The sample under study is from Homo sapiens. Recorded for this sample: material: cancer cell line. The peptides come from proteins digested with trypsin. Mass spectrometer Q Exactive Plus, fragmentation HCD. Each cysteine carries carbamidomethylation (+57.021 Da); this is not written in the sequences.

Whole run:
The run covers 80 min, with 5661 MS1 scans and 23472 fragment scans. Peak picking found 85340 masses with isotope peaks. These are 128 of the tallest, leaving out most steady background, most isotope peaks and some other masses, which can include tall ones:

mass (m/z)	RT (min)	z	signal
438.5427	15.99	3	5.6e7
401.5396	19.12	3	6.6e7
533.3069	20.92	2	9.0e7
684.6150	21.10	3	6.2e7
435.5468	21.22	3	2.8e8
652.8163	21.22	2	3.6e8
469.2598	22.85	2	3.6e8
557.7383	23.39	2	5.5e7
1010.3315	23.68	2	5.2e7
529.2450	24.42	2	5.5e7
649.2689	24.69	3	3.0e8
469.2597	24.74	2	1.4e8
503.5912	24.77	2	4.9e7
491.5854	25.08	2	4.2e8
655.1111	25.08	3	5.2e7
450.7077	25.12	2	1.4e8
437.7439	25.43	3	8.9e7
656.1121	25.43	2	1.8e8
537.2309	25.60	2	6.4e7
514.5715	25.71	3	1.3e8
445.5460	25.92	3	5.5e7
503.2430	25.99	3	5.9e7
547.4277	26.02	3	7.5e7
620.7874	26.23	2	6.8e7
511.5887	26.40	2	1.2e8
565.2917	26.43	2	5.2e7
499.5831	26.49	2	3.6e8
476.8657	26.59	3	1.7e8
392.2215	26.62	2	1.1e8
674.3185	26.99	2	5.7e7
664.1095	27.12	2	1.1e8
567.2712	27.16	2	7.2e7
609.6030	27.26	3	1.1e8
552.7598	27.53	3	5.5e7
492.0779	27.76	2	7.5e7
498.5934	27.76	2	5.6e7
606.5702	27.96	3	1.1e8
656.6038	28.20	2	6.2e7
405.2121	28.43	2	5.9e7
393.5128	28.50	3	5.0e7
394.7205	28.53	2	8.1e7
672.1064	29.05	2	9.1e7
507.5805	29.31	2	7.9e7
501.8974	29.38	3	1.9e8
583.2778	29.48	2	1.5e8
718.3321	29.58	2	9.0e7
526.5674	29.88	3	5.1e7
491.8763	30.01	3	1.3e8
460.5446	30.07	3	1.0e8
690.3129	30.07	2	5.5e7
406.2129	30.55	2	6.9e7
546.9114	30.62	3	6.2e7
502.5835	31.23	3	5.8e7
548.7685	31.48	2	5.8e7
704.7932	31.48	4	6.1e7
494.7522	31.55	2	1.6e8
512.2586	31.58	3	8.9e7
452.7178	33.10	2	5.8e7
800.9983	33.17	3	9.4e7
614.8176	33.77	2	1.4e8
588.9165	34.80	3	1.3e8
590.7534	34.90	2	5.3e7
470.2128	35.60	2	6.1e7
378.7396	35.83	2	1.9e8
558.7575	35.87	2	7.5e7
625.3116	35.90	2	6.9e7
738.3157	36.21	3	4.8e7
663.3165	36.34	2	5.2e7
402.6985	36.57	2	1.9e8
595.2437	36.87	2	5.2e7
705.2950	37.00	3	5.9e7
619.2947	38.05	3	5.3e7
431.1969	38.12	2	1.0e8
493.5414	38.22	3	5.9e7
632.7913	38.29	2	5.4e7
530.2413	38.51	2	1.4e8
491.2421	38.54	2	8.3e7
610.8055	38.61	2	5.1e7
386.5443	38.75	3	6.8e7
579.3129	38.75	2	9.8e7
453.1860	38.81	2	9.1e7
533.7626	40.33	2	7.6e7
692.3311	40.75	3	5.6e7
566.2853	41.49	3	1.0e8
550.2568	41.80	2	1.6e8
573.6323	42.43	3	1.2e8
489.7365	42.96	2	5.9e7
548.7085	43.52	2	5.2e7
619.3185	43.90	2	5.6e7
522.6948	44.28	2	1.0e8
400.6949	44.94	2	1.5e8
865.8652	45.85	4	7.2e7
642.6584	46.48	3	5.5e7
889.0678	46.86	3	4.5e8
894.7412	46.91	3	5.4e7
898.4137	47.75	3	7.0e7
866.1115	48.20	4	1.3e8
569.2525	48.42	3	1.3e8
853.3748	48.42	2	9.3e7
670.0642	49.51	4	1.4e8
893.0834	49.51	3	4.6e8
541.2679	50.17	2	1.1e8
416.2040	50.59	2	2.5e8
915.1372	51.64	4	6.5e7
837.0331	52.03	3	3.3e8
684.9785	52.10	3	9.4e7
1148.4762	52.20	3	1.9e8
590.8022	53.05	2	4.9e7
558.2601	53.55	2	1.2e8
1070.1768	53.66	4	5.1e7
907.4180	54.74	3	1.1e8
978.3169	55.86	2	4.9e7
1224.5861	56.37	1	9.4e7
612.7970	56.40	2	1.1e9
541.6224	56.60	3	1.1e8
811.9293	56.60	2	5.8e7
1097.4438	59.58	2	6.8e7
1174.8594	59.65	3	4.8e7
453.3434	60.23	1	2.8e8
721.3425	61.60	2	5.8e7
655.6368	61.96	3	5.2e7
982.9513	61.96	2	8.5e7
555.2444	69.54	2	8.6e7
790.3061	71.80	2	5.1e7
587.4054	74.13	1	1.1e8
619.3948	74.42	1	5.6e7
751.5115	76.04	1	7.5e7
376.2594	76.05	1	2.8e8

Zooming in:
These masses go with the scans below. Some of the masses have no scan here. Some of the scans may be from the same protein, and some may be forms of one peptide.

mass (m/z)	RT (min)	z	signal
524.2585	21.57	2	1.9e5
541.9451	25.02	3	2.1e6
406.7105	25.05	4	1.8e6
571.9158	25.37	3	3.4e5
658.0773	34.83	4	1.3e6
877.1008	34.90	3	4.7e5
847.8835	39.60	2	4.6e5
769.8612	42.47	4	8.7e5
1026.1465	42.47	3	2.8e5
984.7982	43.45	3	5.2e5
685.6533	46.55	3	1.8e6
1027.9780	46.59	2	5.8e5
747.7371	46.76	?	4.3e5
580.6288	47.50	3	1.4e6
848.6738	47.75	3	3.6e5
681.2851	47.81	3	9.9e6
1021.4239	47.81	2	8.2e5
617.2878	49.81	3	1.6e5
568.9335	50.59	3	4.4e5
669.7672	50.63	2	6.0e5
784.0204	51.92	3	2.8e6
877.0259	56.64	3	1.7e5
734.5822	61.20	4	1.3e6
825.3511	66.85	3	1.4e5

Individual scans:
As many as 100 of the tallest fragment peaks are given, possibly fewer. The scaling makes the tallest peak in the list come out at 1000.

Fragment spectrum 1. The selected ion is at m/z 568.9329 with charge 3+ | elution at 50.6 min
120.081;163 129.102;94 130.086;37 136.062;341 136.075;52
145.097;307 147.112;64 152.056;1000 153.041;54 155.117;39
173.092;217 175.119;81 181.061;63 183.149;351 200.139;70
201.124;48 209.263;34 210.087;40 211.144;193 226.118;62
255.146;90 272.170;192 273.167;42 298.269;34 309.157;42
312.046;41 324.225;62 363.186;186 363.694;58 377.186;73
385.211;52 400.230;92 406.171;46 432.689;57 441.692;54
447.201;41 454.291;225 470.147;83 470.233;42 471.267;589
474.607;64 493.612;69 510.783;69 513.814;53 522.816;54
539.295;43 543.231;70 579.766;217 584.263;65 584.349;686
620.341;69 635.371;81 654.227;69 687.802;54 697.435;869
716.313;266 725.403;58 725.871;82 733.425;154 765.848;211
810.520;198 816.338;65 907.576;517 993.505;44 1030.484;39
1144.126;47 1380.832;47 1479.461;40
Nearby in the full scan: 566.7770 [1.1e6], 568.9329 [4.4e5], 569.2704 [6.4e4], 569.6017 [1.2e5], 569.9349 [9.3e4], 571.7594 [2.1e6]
Explained peaks: 175.119 (y1); 272.170 (y2); 400.230 (y3); 471.267 (y4); 584.349 (y5); 697.435 (y6); 810.520 (y7); 907.576 (y8); 454.291 (y8²⁺); 522.816 (y9²⁺); 635.371 (y11²⁺); 725.871 (y12²⁺); 765.848 (b13²⁺); 255.146 (y2-NH3); 183.149 (internal PL-CO); 211.144 (internal PL); 226.118 (internal PQ)
Ranking:
1. SS(ph)T(ph)PQHPLLLAQPR: 60%
2. S(ph)ST(ph)PQHPLLLAQPR: 30%
3. S(ph)S(ph)TPQHPLLLAQPR: 10%
Too few site-determining ions to place the modification firmly.
From: Histone-lysine N-methyltransferase, H3 lysine-79 specific (DOT1L, Q8TEK3)

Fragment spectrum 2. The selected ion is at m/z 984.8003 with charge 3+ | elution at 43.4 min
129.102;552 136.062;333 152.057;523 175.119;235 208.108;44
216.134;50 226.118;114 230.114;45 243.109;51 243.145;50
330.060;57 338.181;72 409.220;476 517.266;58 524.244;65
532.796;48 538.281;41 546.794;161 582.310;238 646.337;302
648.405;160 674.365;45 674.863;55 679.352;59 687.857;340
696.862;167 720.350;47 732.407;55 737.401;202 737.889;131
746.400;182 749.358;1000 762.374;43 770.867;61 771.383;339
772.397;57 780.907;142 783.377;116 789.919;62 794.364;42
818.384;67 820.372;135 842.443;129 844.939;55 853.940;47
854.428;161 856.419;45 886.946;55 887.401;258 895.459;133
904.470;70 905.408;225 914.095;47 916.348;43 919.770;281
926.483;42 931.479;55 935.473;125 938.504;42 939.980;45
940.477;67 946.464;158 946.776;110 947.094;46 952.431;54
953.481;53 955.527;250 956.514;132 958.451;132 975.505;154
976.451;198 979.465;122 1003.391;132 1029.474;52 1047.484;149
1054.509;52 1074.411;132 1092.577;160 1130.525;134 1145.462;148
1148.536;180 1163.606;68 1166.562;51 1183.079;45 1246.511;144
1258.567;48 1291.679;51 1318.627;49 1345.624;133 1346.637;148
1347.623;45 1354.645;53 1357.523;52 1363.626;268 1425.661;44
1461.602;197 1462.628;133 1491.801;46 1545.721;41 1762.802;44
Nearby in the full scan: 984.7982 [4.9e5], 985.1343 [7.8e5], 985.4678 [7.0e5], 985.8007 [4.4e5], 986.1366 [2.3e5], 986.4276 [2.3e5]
Explained peaks: 175.119 (y1); 338.181 (y2); 409.220 (y3); 524.244 (y4); 749.358 (y6); 916.348 (y7); 1003.391 (y8); 1074.411 (y9); 1145.462 (y10); 1246.511 (y11); 1461.602 (y13); 243.145 (b2); 842.443 (b8); 955.527 (b9); 1092.577 (b10); 546.794 (b10²⁺); 1163.606 (b11); 582.310 (b11²⁺); 1291.679 (b12); 646.337 (b12²⁺); 696.862 (b13²⁺); 1491.801 (b14); 746.400 (b14²⁺); 789.919 (b15²⁺); 853.940 (b16²⁺); 904.470 (b17²⁺); 939.980 (b18²⁺); 975.505 (b19²⁺); 818.384 (y7-H3PO4); 905.408 (y8-H3PO4); 976.451 (y9-H3PO4); 1047.484 (y10-H3PO4); 1148.536 (y11-H3PO4); 1357.523 (y12-NH3); 1363.626 (y13-H3PO4); 1762.802 (y17-H3PO4); 1346.637 (y25-H2O²⁺); 226.118 (b2-NH3); 938.504 (b9-NH3); 538.281 (b10-NH3²⁺); 687.857 (b13-H2O²⁺); 737.401 (b14-H2O²⁺); 737.889 (b14-NH3²⁺); 780.907 (b15-H2O²⁺); 844.939 (b16-H2O²⁺); 895.459 (b17-H2O²⁺); 931.479 (b18-NH3²⁺); 230.114 (internal QT); 243.109 (internal NQ); 940.477 (b18²⁺ M+1)
Ranking:
1. KNQTALDALHAQTVSQTAASS(ph)PQDAYR: 98%
From: Histone-lysine N-methyltransferase, H3 lysine-79 specific (DOT1L, Q8TEK3)

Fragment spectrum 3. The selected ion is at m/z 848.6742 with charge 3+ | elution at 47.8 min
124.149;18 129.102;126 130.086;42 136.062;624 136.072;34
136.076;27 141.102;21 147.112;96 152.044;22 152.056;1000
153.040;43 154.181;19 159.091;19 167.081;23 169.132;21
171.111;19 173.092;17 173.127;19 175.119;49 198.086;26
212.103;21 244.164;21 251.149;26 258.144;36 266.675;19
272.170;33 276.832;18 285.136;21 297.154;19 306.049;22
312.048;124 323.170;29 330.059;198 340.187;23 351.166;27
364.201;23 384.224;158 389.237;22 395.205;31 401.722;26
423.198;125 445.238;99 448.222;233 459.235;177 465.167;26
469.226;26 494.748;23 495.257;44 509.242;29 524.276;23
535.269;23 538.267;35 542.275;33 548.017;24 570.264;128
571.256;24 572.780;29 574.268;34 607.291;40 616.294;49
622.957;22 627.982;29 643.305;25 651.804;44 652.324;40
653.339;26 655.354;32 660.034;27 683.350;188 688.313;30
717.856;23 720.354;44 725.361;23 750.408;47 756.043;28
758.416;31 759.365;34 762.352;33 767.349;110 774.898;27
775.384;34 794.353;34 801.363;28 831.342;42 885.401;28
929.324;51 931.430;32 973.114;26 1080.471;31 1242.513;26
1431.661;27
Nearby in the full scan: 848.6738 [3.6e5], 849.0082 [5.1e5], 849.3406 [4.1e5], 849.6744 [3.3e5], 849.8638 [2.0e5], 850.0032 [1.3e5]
Explained peaks: 147.112 (y1); 351.166 (y3); 448.222 (y4); 929.324 (y8); 465.167 (y8²⁺); 423.198 (b4); 212.103 (b4²⁺); 570.264 (b5); 683.350 (b6); 459.235 (b8²⁺); 494.748 (b9²⁺); 538.267 (b10²⁺); 1242.513 (b11); 129.102 (y1-H2O); 130.086 (y1-NH3); 384.224 (y4-CH4SO); 574.268 (y6-H3PO4); 831.342 (y8-H3PO4); 572.780 (b11-H3PO4²⁺); 616.294 (b12-H3PO4²⁺); 651.804 (b13-H3PO4²⁺); 759.365 (b15-H3PO4²⁺); 258.144 (a3); 395.205 (a4); 655.354 (a6)
Ranking:
1. DGLHFLPHASS(ph)SAQSPCGS(ph)PGM(ox)K: 75%
2. DGLHFLPHAS(ph)SSAQSPCGS(ph)PGM(ox)K: 10%
3. DGLHFLPHASSS(ph)AQSPCGS(ph)PGM(ox)K: 10%
Too few site-determining ions to place the modification firmly.
From: Girdin (CCDC88A, Q3V6T2)

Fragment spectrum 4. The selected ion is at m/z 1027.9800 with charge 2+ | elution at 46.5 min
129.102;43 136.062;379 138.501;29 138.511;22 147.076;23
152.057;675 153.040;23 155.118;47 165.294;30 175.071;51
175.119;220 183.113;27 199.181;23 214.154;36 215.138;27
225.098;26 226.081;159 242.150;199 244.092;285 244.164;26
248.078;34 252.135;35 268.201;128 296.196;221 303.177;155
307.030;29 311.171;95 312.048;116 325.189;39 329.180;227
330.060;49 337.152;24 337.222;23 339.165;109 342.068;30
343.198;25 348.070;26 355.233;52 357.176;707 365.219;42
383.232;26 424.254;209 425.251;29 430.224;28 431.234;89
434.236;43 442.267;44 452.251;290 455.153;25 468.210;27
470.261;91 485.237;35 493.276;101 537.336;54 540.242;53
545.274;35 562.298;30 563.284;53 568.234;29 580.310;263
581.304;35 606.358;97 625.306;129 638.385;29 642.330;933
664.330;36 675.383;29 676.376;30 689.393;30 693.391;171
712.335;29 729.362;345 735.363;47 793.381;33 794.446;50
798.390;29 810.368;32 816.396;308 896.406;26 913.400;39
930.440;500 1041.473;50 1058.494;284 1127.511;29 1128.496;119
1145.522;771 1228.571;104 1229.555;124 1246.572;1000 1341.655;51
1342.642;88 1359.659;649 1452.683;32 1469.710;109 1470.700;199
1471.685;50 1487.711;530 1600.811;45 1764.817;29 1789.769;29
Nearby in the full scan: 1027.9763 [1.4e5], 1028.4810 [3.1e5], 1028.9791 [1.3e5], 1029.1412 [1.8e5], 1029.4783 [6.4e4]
Explained peaks: 175.119 (y1); 303.177 (y2); 431.234 (y3); 545.274 (y4); 642.330 (y5); 729.362 (y6); 816.396 (y7); 930.440 (y8); 1058.494 (y9); 1145.522 (y10); 1246.572 (y11); 1359.659 (y12); 1487.711 (y13); 1600.811 (y14); 175.071 (b2); 342.068 (b3); 455.153 (b4); 568.234 (b5); 625.306 (y5-NH3); 712.335 (y6-NH3); 798.390 (y7-H2O); 913.400 (y8-NH3); 1041.473 (y9-NH3); 1127.511 (y10-H2O); 1128.496 (y10-NH3); 1228.571 (y11-H2O); 1229.555 (y11-NH3); 1341.655 (y12-H2O); 1342.642 (y12-NH3); 1469.710 (y13-H2O); 1470.700 (y13-NH3); 735.363 (y13-H2O²⁺); 244.092 (b3-H3PO4); 357.176 (b4-H3PO4); 470.261 (b5-H3PO4); 147.076 (a2); 540.242 (a5); 214.154 (internal IQ-CO); 215.138 (internal LT); 242.150 (internal IQ); 343.198 (internal QLT); 355.233 (internal LIQ)
Ranking:
1. SSS(ph)LIQLTSQNSSPNQQR: 95%
From: Cleavage and polyadenylation specificity factor subunit 4 (CPSF4, O95639)

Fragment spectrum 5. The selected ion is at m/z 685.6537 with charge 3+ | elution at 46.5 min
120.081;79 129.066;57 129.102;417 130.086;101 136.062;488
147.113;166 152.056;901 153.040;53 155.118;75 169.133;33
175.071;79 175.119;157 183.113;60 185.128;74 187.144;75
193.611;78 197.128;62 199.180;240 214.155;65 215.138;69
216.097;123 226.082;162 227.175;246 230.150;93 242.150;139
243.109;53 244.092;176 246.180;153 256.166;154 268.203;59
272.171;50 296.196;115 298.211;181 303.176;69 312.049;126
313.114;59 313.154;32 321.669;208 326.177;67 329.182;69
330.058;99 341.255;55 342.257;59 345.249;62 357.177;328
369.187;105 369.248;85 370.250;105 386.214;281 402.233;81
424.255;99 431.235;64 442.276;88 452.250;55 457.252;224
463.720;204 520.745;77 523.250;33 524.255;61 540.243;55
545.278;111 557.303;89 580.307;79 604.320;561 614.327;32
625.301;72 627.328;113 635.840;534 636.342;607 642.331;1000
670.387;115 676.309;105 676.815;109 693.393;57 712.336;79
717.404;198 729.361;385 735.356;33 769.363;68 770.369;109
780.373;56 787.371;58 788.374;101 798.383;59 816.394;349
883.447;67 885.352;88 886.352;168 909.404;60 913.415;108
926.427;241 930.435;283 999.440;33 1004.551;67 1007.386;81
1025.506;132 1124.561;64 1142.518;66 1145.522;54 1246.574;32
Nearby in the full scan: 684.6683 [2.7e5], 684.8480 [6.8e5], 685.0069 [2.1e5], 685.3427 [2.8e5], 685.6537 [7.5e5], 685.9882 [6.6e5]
Same neutral mass as scan 4, at another charge and at about the same time. A modification may sit on another residue here, which would move the fragments between the two sites. Shared peaks include that scan's y2, y3, y4, y5, y6, y7, y8 and y10.
Explained peaks: 175.119 (y1); 303.176 (y2); 431.235 (y3); 545.278 (y4); 642.331 (y5); 321.669 (y5²⁺); 729.361 (y6); 816.394 (y7); 930.435 (y8); 1145.522 (y10); 175.071 (b2); 625.301 (y5-NH3); 313.154 (y5-NH3²⁺); 712.336 (y6-NH3); 798.383 (y7-H2O); 913.415 (y8-NH3); 520.745 (y9-H2O²⁺); 735.356 (y13-H3PO4²⁺); 244.092 (b3-H2O); 357.177 (b4-H2O)
Ranking:
1. SSSLIQLT(ph)SQNSSPNQQR: 55%
2. SSS(ph)LIQLTSQNSSPNQQR: 35%
3. SSSLIQLTS(ph)QNSSPNQQR: 5%
Too few site-determining ions to place the modification firmly.
From: Cleavage and polyadenylation specificity factor subunit 4 (CPSF4, O95639)

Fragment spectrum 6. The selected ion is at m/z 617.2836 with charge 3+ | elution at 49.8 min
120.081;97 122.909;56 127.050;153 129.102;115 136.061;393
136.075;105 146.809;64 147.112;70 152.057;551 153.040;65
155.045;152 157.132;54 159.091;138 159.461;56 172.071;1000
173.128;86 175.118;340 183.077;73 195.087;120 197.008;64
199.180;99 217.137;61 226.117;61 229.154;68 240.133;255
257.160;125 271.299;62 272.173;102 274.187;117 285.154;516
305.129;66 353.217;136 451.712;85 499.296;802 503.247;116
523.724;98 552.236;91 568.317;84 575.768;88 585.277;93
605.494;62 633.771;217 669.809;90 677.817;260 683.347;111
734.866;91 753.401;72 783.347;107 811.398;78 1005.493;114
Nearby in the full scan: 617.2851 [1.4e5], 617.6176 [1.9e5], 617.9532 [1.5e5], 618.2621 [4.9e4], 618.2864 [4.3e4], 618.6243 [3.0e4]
Explained peaks: 175.118 (y1); 274.187 (y2); 499.296 (y4); 523.724 (y8²⁺); 552.236 (y9²⁺); 633.771 (y10²⁺); 783.347 (y12²⁺); 172.071 (b2); 285.154 (b3); 568.317 (y5-H3PO4); 683.347 (y6-H3PO4); 811.398 (y7-H3PO4); 1005.493 (y9-H3PO4); 503.247 (y9-H3PO4²⁺); 677.817 (y11-H3PO4²⁺); 155.045 (b2-NH3); 257.160 (a3); 195.087 (internal GH); 226.117 (internal PQ); 136.075 (imm. Y); 159.091 (imm. W)
Ranking:
1. GNLLWYGHQDS(ph)PQVR: 99%
From: HAUS augmin-like complex subunit 5 (HAUS5, O94927)

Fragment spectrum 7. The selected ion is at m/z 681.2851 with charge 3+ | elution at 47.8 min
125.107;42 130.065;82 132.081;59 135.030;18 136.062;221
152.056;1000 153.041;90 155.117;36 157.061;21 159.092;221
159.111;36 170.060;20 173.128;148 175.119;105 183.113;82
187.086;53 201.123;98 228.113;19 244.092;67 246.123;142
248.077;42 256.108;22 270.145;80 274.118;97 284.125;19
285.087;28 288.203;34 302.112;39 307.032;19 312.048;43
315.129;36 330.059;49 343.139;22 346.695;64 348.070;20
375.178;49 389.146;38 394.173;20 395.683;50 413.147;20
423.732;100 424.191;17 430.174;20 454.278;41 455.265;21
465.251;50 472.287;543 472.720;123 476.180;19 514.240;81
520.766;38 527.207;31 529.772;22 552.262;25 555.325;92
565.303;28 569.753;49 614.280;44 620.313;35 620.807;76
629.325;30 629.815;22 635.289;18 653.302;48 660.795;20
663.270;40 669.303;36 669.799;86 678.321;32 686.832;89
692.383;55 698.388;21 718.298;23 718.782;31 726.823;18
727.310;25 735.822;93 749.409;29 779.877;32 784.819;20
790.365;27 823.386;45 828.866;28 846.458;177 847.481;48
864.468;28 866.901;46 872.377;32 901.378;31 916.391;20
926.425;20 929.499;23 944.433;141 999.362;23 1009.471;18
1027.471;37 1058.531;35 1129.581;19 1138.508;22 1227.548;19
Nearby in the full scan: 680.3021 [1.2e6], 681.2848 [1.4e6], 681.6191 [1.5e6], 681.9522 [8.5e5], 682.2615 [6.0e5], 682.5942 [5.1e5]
Explained peaks: 175.119 (y1); 288.203 (y2); 472.287 (y4); 653.302 (y5); 790.365 (y6); 395.683 (y6²⁺); 424.191 (y7²⁺); 944.433 (y8); 472.720 (y8²⁺); 663.270 (y11²⁺); 201.123 (b2); 454.278 (y4-H2O); 455.265 (y4-NH3); 555.325 (y5-H3PO4); 635.289 (y5-H2O); 692.383 (y6-H3PO4); 346.695 (y6-H3PO4²⁺); 749.409 (y7-H3PO4); 846.458 (y8-H3PO4); 926.425 (y8-H2O); 423.732 (y8-H3PO4²⁺); 1027.471 (y9-H3PO4); 514.240 (y9-H3PO4²⁺); 1227.548 (y11-H3PO4); 614.280 (y11-H3PO4²⁺); 718.298 (y12-H2O²⁺); 718.782 (y12-NH3²⁺); 735.822 (y13-H3PO4²⁺); 828.866 (y14-H3PO4²⁺); 872.377 (y15-H3PO4²⁺); 183.113 (b2-H2O); 270.145 (b3-H2O); 173.128 (a2); 244.092 (internal DQ); 246.123 (internal SW-CO); 256.108 (internal SW-H2O); 274.118 (internal SW); 302.112 (internal WD); 315.129 (internal DQA); 389.146 (internal SWD); 430.174 (internal WDQ); 476.180 (internal SSWD); 159.092 (imm. W)
Ranking:
1. LSSWDQAET(ph)PGHT(ph)PSLR: 95%
From: Splicing factor 3B subunit 1 (SF3B1, O75533)

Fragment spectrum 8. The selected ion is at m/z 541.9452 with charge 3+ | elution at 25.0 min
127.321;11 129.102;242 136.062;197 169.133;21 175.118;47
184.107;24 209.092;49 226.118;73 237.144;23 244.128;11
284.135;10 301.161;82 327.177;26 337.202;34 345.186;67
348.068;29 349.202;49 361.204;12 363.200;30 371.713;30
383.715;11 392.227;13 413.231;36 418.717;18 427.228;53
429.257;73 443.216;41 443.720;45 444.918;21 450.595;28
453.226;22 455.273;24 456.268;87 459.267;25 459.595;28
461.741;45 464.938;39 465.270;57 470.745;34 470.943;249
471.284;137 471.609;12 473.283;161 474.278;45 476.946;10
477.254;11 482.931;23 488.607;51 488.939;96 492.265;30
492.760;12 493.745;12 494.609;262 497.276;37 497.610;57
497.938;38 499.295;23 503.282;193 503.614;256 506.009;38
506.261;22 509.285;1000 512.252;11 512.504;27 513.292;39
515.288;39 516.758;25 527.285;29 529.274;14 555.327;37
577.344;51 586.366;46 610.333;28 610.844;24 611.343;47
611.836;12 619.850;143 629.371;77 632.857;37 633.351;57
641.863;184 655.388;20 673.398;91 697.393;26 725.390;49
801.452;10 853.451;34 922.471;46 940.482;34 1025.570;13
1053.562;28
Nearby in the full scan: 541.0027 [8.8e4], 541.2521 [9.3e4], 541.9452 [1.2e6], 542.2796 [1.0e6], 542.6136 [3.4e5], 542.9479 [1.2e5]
Explained peaks: 175.118 (y1); 244.128 (b2); 529.274 (b4); 725.390 (b6); 363.200 (b6²⁺); 853.451 (b7); 427.228 (b7²⁺); 940.482 (b8); 470.745 (b8²⁺); 1053.562 (b9); 527.285 (b9²⁺); 345.186 (y3-H3PO4); 473.283 (y4-H3PO4); 237.144 (y4-H3PO4²⁺); 586.366 (y5-H3PO4); 673.398 (y6-H3PO4); 337.202 (y6-H3PO4²⁺); 801.452 (y7-H3PO4); 499.295 (y9-H3PO4²⁺); 577.344 (y10-H3PO4²⁺); 641.863 (y11-H3PO4²⁺); 226.118 (b2-H2O); 418.717 (b7-NH3²⁺); 922.471 (b8-H2O); 461.741 (b8-H2O²⁺); 632.857 (b11-H3PO4²⁺); 697.393 (a6); 1025.570 (a9); 509.285 (precursor-H3PO4³⁺)
Ranking:
1. DKERPVQSLKT(ph)SR: 95%
From: Periphilin-1 (PPHLN1, Q8NEY8)

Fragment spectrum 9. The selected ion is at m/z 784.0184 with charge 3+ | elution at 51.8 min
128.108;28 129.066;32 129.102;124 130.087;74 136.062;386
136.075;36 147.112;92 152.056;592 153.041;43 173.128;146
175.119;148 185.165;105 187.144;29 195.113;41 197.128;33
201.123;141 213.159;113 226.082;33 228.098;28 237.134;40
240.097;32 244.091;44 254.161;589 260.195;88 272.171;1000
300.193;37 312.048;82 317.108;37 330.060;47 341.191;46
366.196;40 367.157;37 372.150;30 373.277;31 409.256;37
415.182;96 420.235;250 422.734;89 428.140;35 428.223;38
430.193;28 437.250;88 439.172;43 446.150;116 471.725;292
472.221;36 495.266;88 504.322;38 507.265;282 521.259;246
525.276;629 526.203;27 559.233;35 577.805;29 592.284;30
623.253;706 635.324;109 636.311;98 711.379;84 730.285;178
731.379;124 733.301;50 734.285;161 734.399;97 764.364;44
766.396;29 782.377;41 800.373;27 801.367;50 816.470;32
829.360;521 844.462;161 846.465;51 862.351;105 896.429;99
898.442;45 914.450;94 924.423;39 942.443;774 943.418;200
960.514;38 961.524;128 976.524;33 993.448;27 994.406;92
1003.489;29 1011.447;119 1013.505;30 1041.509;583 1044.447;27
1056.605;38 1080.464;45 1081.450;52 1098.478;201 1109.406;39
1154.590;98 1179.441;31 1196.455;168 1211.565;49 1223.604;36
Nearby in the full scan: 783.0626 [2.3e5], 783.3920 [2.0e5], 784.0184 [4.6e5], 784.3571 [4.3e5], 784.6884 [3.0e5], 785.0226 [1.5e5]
Explained peaks: 175.119 (y1); 272.171 (y2); 439.172 (y3); 526.203 (y4); 623.253 (y5); 994.406 (y8); 1196.455 (y10); 254.161 (b2); 730.285 (b6); 829.360 (b7); 415.182 (b7²⁺); 942.443 (b8); 471.725 (b8²⁺); 1041.509 (b9); 521.259 (b9²⁺); 1154.590 (b10); 577.805 (b10²⁺); 800.373 (b14²⁺); 341.191 (y3-H3PO4); 428.223 (y4-H3PO4); 525.276 (y5-H3PO4); 733.301 (y6-H2O); 734.285 (y6-NH3); 367.157 (y6-H2O²⁺); 782.377 (y7-H3PO4); 862.351 (y7-H2O); 896.429 (y8-H3PO4); 1011.447 (y9-H3PO4); 1098.478 (y10-H3PO4); 1179.441 (y10-NH3); 1211.565 (y11-H3PO4); 237.134 (b2-NH3); 420.235 (b4-H3PO4); 731.379 (b7-H3PO4); 366.196 (b7-H3PO4²⁺); 844.462 (b8-H3PO4); 924.423 (b8-H2O); 422.734 (b8-H3PO4²⁺); 1223.604 (b11-H2O); 801.367 (a7); 914.450 (a8); 173.128 (internal LS-CO); 185.165 (internal VI-CO); 195.113 (internal PP); 201.123 (internal LS); 213.159 (internal VI); 226.082 (internal NE-H2O); 244.091 (internal NE); 300.193 (internal VLS); 317.108 (internal SDN); 372.150 (internal NEQ); 430.193 (internal LSDN); 446.150 (internal SDNE)
Ranking:
1. RPPS(ph)PDVIVLSDNEQPSS(ph)PR: 98%
From: Transcriptional repressor p66-alpha (GATAD2A, Q86YP4)

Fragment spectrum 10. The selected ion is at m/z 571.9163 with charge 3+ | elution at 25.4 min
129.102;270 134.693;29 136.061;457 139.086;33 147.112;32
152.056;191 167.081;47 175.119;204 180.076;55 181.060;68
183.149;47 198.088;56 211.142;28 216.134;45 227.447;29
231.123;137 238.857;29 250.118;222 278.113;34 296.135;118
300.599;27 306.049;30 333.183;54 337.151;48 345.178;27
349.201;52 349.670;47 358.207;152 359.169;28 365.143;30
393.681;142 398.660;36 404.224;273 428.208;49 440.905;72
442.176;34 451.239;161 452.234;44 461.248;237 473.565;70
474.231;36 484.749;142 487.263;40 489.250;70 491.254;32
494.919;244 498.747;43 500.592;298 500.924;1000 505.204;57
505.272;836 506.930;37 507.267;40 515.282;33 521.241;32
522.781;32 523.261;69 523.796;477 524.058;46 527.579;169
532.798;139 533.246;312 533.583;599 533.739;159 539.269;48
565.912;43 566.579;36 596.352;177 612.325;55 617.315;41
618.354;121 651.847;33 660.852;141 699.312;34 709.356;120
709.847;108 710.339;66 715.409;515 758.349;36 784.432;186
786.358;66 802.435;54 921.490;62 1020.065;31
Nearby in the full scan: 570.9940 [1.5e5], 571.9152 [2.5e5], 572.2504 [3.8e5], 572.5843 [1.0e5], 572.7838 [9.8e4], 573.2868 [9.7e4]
Explained peaks: 175.119 (y1); 333.183 (y3); 404.224 (y4); 505.272 (y5); 618.354 (y6); 715.409 (y7); 358.207 (y7²⁺); 709.847 (y13²⁺); 473.565 (y13³⁺); 487.263 (y5-H2O); 349.201 (y7-H2O²⁺); 784.432 (y8-H3PO4); 921.490 (y9-H3PO4); 461.248 (y9-H3PO4²⁺); 612.325 (y12-H3PO4²⁺); 660.852 (y13-H3PO4²⁺); 198.088 (b2-H3PO4); 565.912 (precursor-H2O³⁺)
Ranking:
1. QS(ph)PSSKHS(ph)PLTASAR: 98%
From: Histone-lysine N-methyltransferase, H3 lysine-79 specific (DOT1L, Q8TEK3)

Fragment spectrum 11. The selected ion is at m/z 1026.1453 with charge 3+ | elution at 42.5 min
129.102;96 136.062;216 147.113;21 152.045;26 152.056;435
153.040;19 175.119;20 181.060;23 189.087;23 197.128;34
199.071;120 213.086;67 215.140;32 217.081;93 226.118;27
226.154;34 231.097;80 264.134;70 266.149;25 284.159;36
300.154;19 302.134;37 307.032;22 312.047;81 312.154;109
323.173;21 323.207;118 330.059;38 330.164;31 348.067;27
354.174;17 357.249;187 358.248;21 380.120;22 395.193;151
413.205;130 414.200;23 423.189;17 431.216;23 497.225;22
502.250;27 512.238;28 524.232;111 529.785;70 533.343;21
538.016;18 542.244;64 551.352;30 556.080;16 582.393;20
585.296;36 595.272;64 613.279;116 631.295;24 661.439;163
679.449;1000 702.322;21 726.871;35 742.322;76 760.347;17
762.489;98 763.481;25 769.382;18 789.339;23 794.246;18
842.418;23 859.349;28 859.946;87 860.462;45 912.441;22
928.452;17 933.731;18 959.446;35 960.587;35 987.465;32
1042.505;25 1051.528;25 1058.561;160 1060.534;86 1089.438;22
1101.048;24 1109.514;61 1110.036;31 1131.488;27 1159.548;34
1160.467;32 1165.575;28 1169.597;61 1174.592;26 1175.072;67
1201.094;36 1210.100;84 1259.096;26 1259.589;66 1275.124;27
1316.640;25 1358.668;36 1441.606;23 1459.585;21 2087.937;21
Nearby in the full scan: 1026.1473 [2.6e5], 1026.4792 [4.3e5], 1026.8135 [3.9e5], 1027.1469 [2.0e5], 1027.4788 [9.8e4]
Explained peaks: 147.113 (y1); 357.249 (y3); 582.393 (y5); 679.449 (y6); 860.462 (y7); 1058.561 (y9); 529.785 (y9²⁺); 1358.668 (y12); 1109.514 (y20²⁺); 1259.096 (y23²⁺); 217.081 (b2); 330.164 (b3); 431.216 (b4); 631.295 (b6); 129.102 (y1-H2O); 762.489 (y7-H3PO4); 960.587 (y9-H3PO4); 1169.597 (y10-NH3); 585.296 (y10-NH3²⁺); 1060.534 (y20-H3PO4²⁺); 1174.592 (y22-H3PO4²⁺); 1210.100 (y23-H3PO4²⁺); 199.071 (b2-H2O); 312.154 (b3-H2O); 413.205 (b4-H2O); 542.244 (b5-H2O); 613.279 (b6-H2O); 742.322 (b7-H2O); 189.087 (a2); 197.128 (internal LT-H2O); 213.086 (internal TE-H2O); 215.140 (internal LT); 226.118 (internal QP); 226.154 (internal PK); 231.097 (internal TE); 300.154 (internal AEV); 302.134 (internal TEA); 323.207 (internal PPK); 380.120 (internal PTT(ph)); 533.343 (internal PPKPL); 702.322 (internal PTT(ph)PPK); 1259.589 (y23²⁺ M+1)
Ranking:
1. ESLTEAEVATEKEGEDGDQPTT(ph)PPKPLK: 99%
From: DNA ligase 1 (LIG1, P18858)

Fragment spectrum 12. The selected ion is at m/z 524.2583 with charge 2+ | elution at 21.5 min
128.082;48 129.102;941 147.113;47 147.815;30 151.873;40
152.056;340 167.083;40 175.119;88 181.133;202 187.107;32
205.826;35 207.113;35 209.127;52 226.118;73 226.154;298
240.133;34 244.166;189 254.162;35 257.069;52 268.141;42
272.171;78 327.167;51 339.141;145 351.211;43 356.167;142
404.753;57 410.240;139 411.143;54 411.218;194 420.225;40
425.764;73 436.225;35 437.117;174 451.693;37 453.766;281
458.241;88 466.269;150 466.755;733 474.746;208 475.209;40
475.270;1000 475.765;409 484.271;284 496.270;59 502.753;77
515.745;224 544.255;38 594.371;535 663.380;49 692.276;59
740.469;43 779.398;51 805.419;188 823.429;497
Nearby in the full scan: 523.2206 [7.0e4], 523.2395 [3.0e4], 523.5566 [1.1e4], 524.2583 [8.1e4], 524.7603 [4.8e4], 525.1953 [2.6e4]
Explained peaks: none made
Ranking: unknown

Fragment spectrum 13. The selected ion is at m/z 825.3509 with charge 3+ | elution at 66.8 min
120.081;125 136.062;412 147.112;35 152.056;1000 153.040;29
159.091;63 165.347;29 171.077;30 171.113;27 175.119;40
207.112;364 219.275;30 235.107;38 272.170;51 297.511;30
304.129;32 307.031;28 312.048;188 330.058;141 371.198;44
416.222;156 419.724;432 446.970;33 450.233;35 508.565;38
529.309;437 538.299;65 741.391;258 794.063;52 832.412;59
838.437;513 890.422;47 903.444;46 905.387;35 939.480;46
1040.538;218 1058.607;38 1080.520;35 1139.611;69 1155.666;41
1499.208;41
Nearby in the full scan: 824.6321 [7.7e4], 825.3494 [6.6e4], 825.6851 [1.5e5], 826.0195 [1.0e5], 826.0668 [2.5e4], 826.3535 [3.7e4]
Explained peaks: 175.119 (y1); 416.222 (y4); 529.309 (y5); 741.391 (y7); 371.198 (y7²⁺); 838.437 (y8); 419.724 (y8²⁺); 939.480 (y9); 1040.538 (y10); 1139.611 (y11); 235.107 (b2); 304.129 (b3-H3PO4); 207.112 (a2); 171.113 (internal LG); 120.081 (imm. F); 159.091 (imm. W)
Ranking:
1. SFS(ph)TGS(ph)DLGHWVTTPPDIPGSR: 45%
2. SFS(ph)T(ph)GSDLGHWVTTPPDIPGSR: 20%
3. SFST(ph)GS(ph)DLGHWVTTPPDIPGSR: 15%
4. S(ph)FSTGS(ph)DLGHWVTTPPDIPGSR: 5%
Too few site-determining ions to place the modification firmly.
From: Mitochondrial outer membrane protein SLC25A46 (SLC25A46, Q96AG3)

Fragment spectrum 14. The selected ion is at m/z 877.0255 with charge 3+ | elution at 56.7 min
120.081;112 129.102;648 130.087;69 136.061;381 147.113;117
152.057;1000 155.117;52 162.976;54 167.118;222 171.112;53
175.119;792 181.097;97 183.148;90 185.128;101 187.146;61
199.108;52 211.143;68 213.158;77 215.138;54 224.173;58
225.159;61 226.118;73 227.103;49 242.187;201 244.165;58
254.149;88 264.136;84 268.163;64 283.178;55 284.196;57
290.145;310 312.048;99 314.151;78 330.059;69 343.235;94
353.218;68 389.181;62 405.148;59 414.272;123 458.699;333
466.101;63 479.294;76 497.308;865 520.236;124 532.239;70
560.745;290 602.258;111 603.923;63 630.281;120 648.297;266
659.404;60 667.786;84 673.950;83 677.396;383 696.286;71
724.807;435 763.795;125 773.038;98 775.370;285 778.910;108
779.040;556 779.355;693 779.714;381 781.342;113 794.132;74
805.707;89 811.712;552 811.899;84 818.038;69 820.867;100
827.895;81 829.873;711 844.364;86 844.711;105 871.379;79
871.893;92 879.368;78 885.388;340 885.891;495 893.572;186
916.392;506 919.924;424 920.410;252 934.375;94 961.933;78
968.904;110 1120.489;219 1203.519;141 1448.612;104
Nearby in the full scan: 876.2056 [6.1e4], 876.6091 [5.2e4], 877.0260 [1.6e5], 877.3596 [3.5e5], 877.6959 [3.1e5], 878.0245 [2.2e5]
Explained peaks: 175.119 (y1); 290.145 (y2); 520.236 (y4); 648.297 (y5); 916.392 (y7); 458.699 (y7²⁺); 532.239 (y8²⁺); 1120.489 (y9); 560.745 (y9²⁺); 242.187 (b2); 343.235 (b3); 414.272 (b4); 630.281 (y5-H2O); 1203.519 (y10-H3PO4); 602.258 (y10-H3PO4²⁺); 667.786 (y11-H3PO4²⁺); 696.286 (y12-H3PO4²⁺); 1448.612 (y13-H3PO4); 724.807 (y13-H3PO4²⁺); 781.342 (y14-H3PO4²⁺); 829.873 (y15-H3PO4²⁺); 968.904 (y17-H3PO4²⁺); 224.173 (b2-H2O); 225.159 (b2-NH3); 497.308 (b5-H3PO4); 775.370 (b7-H3PO4); 844.364 (precursor-H3PO4³⁺); 171.112 (internal LG); 183.148 (internal PL-CO); 211.143 (internal PL); 215.138 (internal LT); 120.081 (imm. F)
Ranking:
1. KLTAT(ph)PT(ph)PLGGMT(ph)GFHMQTEDR: 98%
From: Splicing factor 3B subunit 1 (SF3B1, O75533)

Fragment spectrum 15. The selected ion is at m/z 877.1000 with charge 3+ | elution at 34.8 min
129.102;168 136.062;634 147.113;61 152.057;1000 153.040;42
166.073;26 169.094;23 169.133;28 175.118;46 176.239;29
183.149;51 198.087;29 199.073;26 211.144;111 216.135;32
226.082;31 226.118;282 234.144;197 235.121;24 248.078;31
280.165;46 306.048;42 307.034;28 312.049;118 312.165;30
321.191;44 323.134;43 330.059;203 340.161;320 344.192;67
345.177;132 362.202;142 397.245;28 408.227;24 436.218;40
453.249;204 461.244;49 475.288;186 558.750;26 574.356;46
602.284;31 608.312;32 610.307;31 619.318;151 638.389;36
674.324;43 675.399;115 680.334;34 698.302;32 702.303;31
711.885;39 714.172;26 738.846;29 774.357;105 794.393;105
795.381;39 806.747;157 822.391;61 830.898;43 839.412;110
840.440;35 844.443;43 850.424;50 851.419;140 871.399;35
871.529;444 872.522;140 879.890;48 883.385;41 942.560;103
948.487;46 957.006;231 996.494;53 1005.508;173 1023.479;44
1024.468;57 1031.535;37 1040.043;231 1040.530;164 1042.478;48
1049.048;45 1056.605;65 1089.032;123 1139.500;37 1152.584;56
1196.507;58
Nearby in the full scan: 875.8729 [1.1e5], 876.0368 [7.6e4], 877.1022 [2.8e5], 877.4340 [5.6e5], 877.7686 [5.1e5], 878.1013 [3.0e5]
Explained peaks: 147.113 (y1); 234.144 (y2); 362.202 (y3); 475.288 (y4); 574.356 (y5); 675.399 (y6); 871.529 (y8); 942.560 (y9); 1056.605 (y10); 957.006 (y17²⁺); 1089.032 (y19²⁺); 839.412 (y22³⁺); 211.144 (b2); 453.249 (b4); 879.890 (b15²⁺); 129.102 (y1-H2O); 216.135 (y2-H2O); 344.192 (y3-H2O); 345.177 (y3-NH3); 711.885 (y13-H2O²⁺); 948.487 (y17-NH3²⁺); 1040.043 (y19-H3PO4²⁺); 321.191 (b3-H2O); 436.218 (b4-NH3); 619.318 (b6-H3PO4); 610.307 (b11-H3PO4²⁺); 674.324 (b12-H3PO4²⁺); 795.381 (b14-H3PO4²⁺); 830.898 (b15-H3PO4²⁺); 183.149 (a2); 844.443 (precursor-H3PO4³⁺); 340.161 (internal PQN); 397.245 (internal PVTV); 638.389 (internal PVTVIQ)
Ranking:
1. IPQNPS(ph)PHTHQQQNAPVTVIQSK: 99%
From: AT-rich interactive domain-containing protein 2 (ARID2, Q68CP9)

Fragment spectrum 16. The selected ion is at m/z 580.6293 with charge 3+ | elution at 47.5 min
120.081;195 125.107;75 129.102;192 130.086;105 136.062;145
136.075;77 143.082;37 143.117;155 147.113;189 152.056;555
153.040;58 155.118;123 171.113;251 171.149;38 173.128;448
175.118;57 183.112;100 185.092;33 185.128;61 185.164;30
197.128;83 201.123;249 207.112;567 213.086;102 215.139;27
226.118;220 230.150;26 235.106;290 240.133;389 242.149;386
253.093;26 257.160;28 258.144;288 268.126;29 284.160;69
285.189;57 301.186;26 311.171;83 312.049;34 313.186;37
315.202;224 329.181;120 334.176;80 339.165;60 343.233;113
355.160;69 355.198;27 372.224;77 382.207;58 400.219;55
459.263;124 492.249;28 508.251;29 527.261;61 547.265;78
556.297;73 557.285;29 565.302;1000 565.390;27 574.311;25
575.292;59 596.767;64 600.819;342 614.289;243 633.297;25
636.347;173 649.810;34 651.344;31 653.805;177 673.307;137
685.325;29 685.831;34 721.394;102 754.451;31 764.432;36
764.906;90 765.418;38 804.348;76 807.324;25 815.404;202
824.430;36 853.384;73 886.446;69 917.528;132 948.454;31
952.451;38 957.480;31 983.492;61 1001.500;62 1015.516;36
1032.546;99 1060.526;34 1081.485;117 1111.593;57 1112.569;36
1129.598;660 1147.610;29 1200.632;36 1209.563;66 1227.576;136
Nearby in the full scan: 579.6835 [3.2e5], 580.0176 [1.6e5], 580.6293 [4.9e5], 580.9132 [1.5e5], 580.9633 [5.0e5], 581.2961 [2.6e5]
Explained peaks: 147.113 (y1); 315.202 (y3); 508.251 (y8²⁺); 1227.576 (y10); 614.289 (y10²⁺); 649.810 (y11²⁺); 685.325 (y12²⁺); 201.123 (b2); 258.144 (b3); 129.102 (y1-H2O); 130.086 (y1-NH3); 754.451 (y7-H3PO4); 459.263 (y8-H3PO4²⁺); 1032.546 (y9-H3PO4); 1129.598 (y10-H3PO4); 1209.563 (y10-H2O); 565.302 (y10-H3PO4²⁺); 1200.632 (y11-H3PO4); 600.819 (y11-H3PO4²⁺); 721.394 (y14-H3PO4²⁺); 764.906 (y15-H3PO4²⁺); 183.112 (b2-H2O); 240.133 (b3-H2O); 173.128 (a2); 230.150 (a3); 143.082 (internal AA); 143.117 (internal GL-CO); 171.113 (internal GL); 185.092 (internal PD-CO); 185.128 (internal LA); 213.086 (internal PD); 242.149 (internal GLA); 313.186 (internal GLAA); 329.181 (internal SGLA); 355.160 (internal AAPD); 633.297 (internal PDYTR); 136.075 (imm. Y); 685.831 (y12²⁺ M+1)
Ranking:
1. LSGLAAPDYTRLS(ph)PAK: 90%
2. LSGLAAPDYT(ph)RLSPAK: 10%
Too few site-determining ions to place the modification firmly.
From: Histone-lysine N-methyltransferase, H3 lysine-79 specific (DOT1L, Q8TEK3)

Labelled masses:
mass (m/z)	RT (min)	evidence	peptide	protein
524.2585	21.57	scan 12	unknown	-
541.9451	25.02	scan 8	DKERPVQSLKT(ph)SR	PPHLN1
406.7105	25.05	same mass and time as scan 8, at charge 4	DKERPVQSLKT(ph)SR	PPHLN1
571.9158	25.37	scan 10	QS(ph)PSSKHS(ph)PLTASAR	DOT1L
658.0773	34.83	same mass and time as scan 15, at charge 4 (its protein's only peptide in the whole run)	IPQNPS(ph)PHTHQQQNAPVTVIQSK	ARID2 (rests on one peptide)
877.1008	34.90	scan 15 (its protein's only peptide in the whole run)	IPQNPS(ph)PHTHQQQNAPVTVIQSK	ARID2 (rests on one peptide)
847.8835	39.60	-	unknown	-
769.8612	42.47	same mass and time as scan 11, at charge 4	ESLTEAEVATEKEGEDGDQPTT(ph)PPKPLK	LIG1
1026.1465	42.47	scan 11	ESLTEAEVATEKEGEDGDQPTT(ph)PPKPLK	LIG1
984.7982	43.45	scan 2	KNQTALDALHAQTVSQTAASS(ph)PQDAYR	DOT1L
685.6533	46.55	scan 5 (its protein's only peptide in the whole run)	SSSLIQLT(ph)SQNSSPNQQR (site uncertain)	CPSF4 (rests on one peptide)
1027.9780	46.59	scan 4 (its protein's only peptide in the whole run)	SSS(ph)LIQLTSQNSSPNQQR	CPSF4 (rests on one peptide)
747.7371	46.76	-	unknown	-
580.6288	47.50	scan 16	LSGLAAPDYTRLS(ph)PAK (site uncertain)	DOT1L
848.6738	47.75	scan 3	DGLHFLPHASS(ph)SAQSPCGS(ph)PGM(ox)K (site uncertain)	CCDC88A
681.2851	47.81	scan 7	LSSWDQAET(ph)PGHT(ph)PSLR	SF3B1
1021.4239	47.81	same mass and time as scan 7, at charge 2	LSSWDQAET(ph)PGHT(ph)PSLR	SF3B1
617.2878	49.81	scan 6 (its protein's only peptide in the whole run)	GNLLWYGHQDS(ph)PQVR	HAUS5 (rests on one peptide)
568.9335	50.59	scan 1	SS(ph)T(ph)PQHPLLLAQPR (site uncertain)	DOT1L
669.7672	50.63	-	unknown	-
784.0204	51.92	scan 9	RPPS(ph)PDVIVLSDNEQPSS(ph)PR	GATAD2A
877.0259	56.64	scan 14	KLTAT(ph)PT(ph)PLGGMT(ph)GFHMQTEDR	SF3B1
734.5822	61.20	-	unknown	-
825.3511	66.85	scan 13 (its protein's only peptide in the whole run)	SFS(ph)TGS(ph)DLGHWVTTPPDIPGSR (site uncertain)	SLC25A46 (rests on one peptide)

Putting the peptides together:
- Scans 1, 2, 10 and 16: 4 peptides of Histone-lysine N-methyltransferase, H3 lysine-79 specific (DOT1L, Q8TEK3). These scans cover residues 428-454, 763-778, 982-995 and 1058-1072 of its 1537 residues.
- Scans 7 and 14: 2 peptides of Splicing factor 3B subunit 1 (SF3B1, O75533). These scans cover residues 215-231 and 430-451 of its 1304 residues.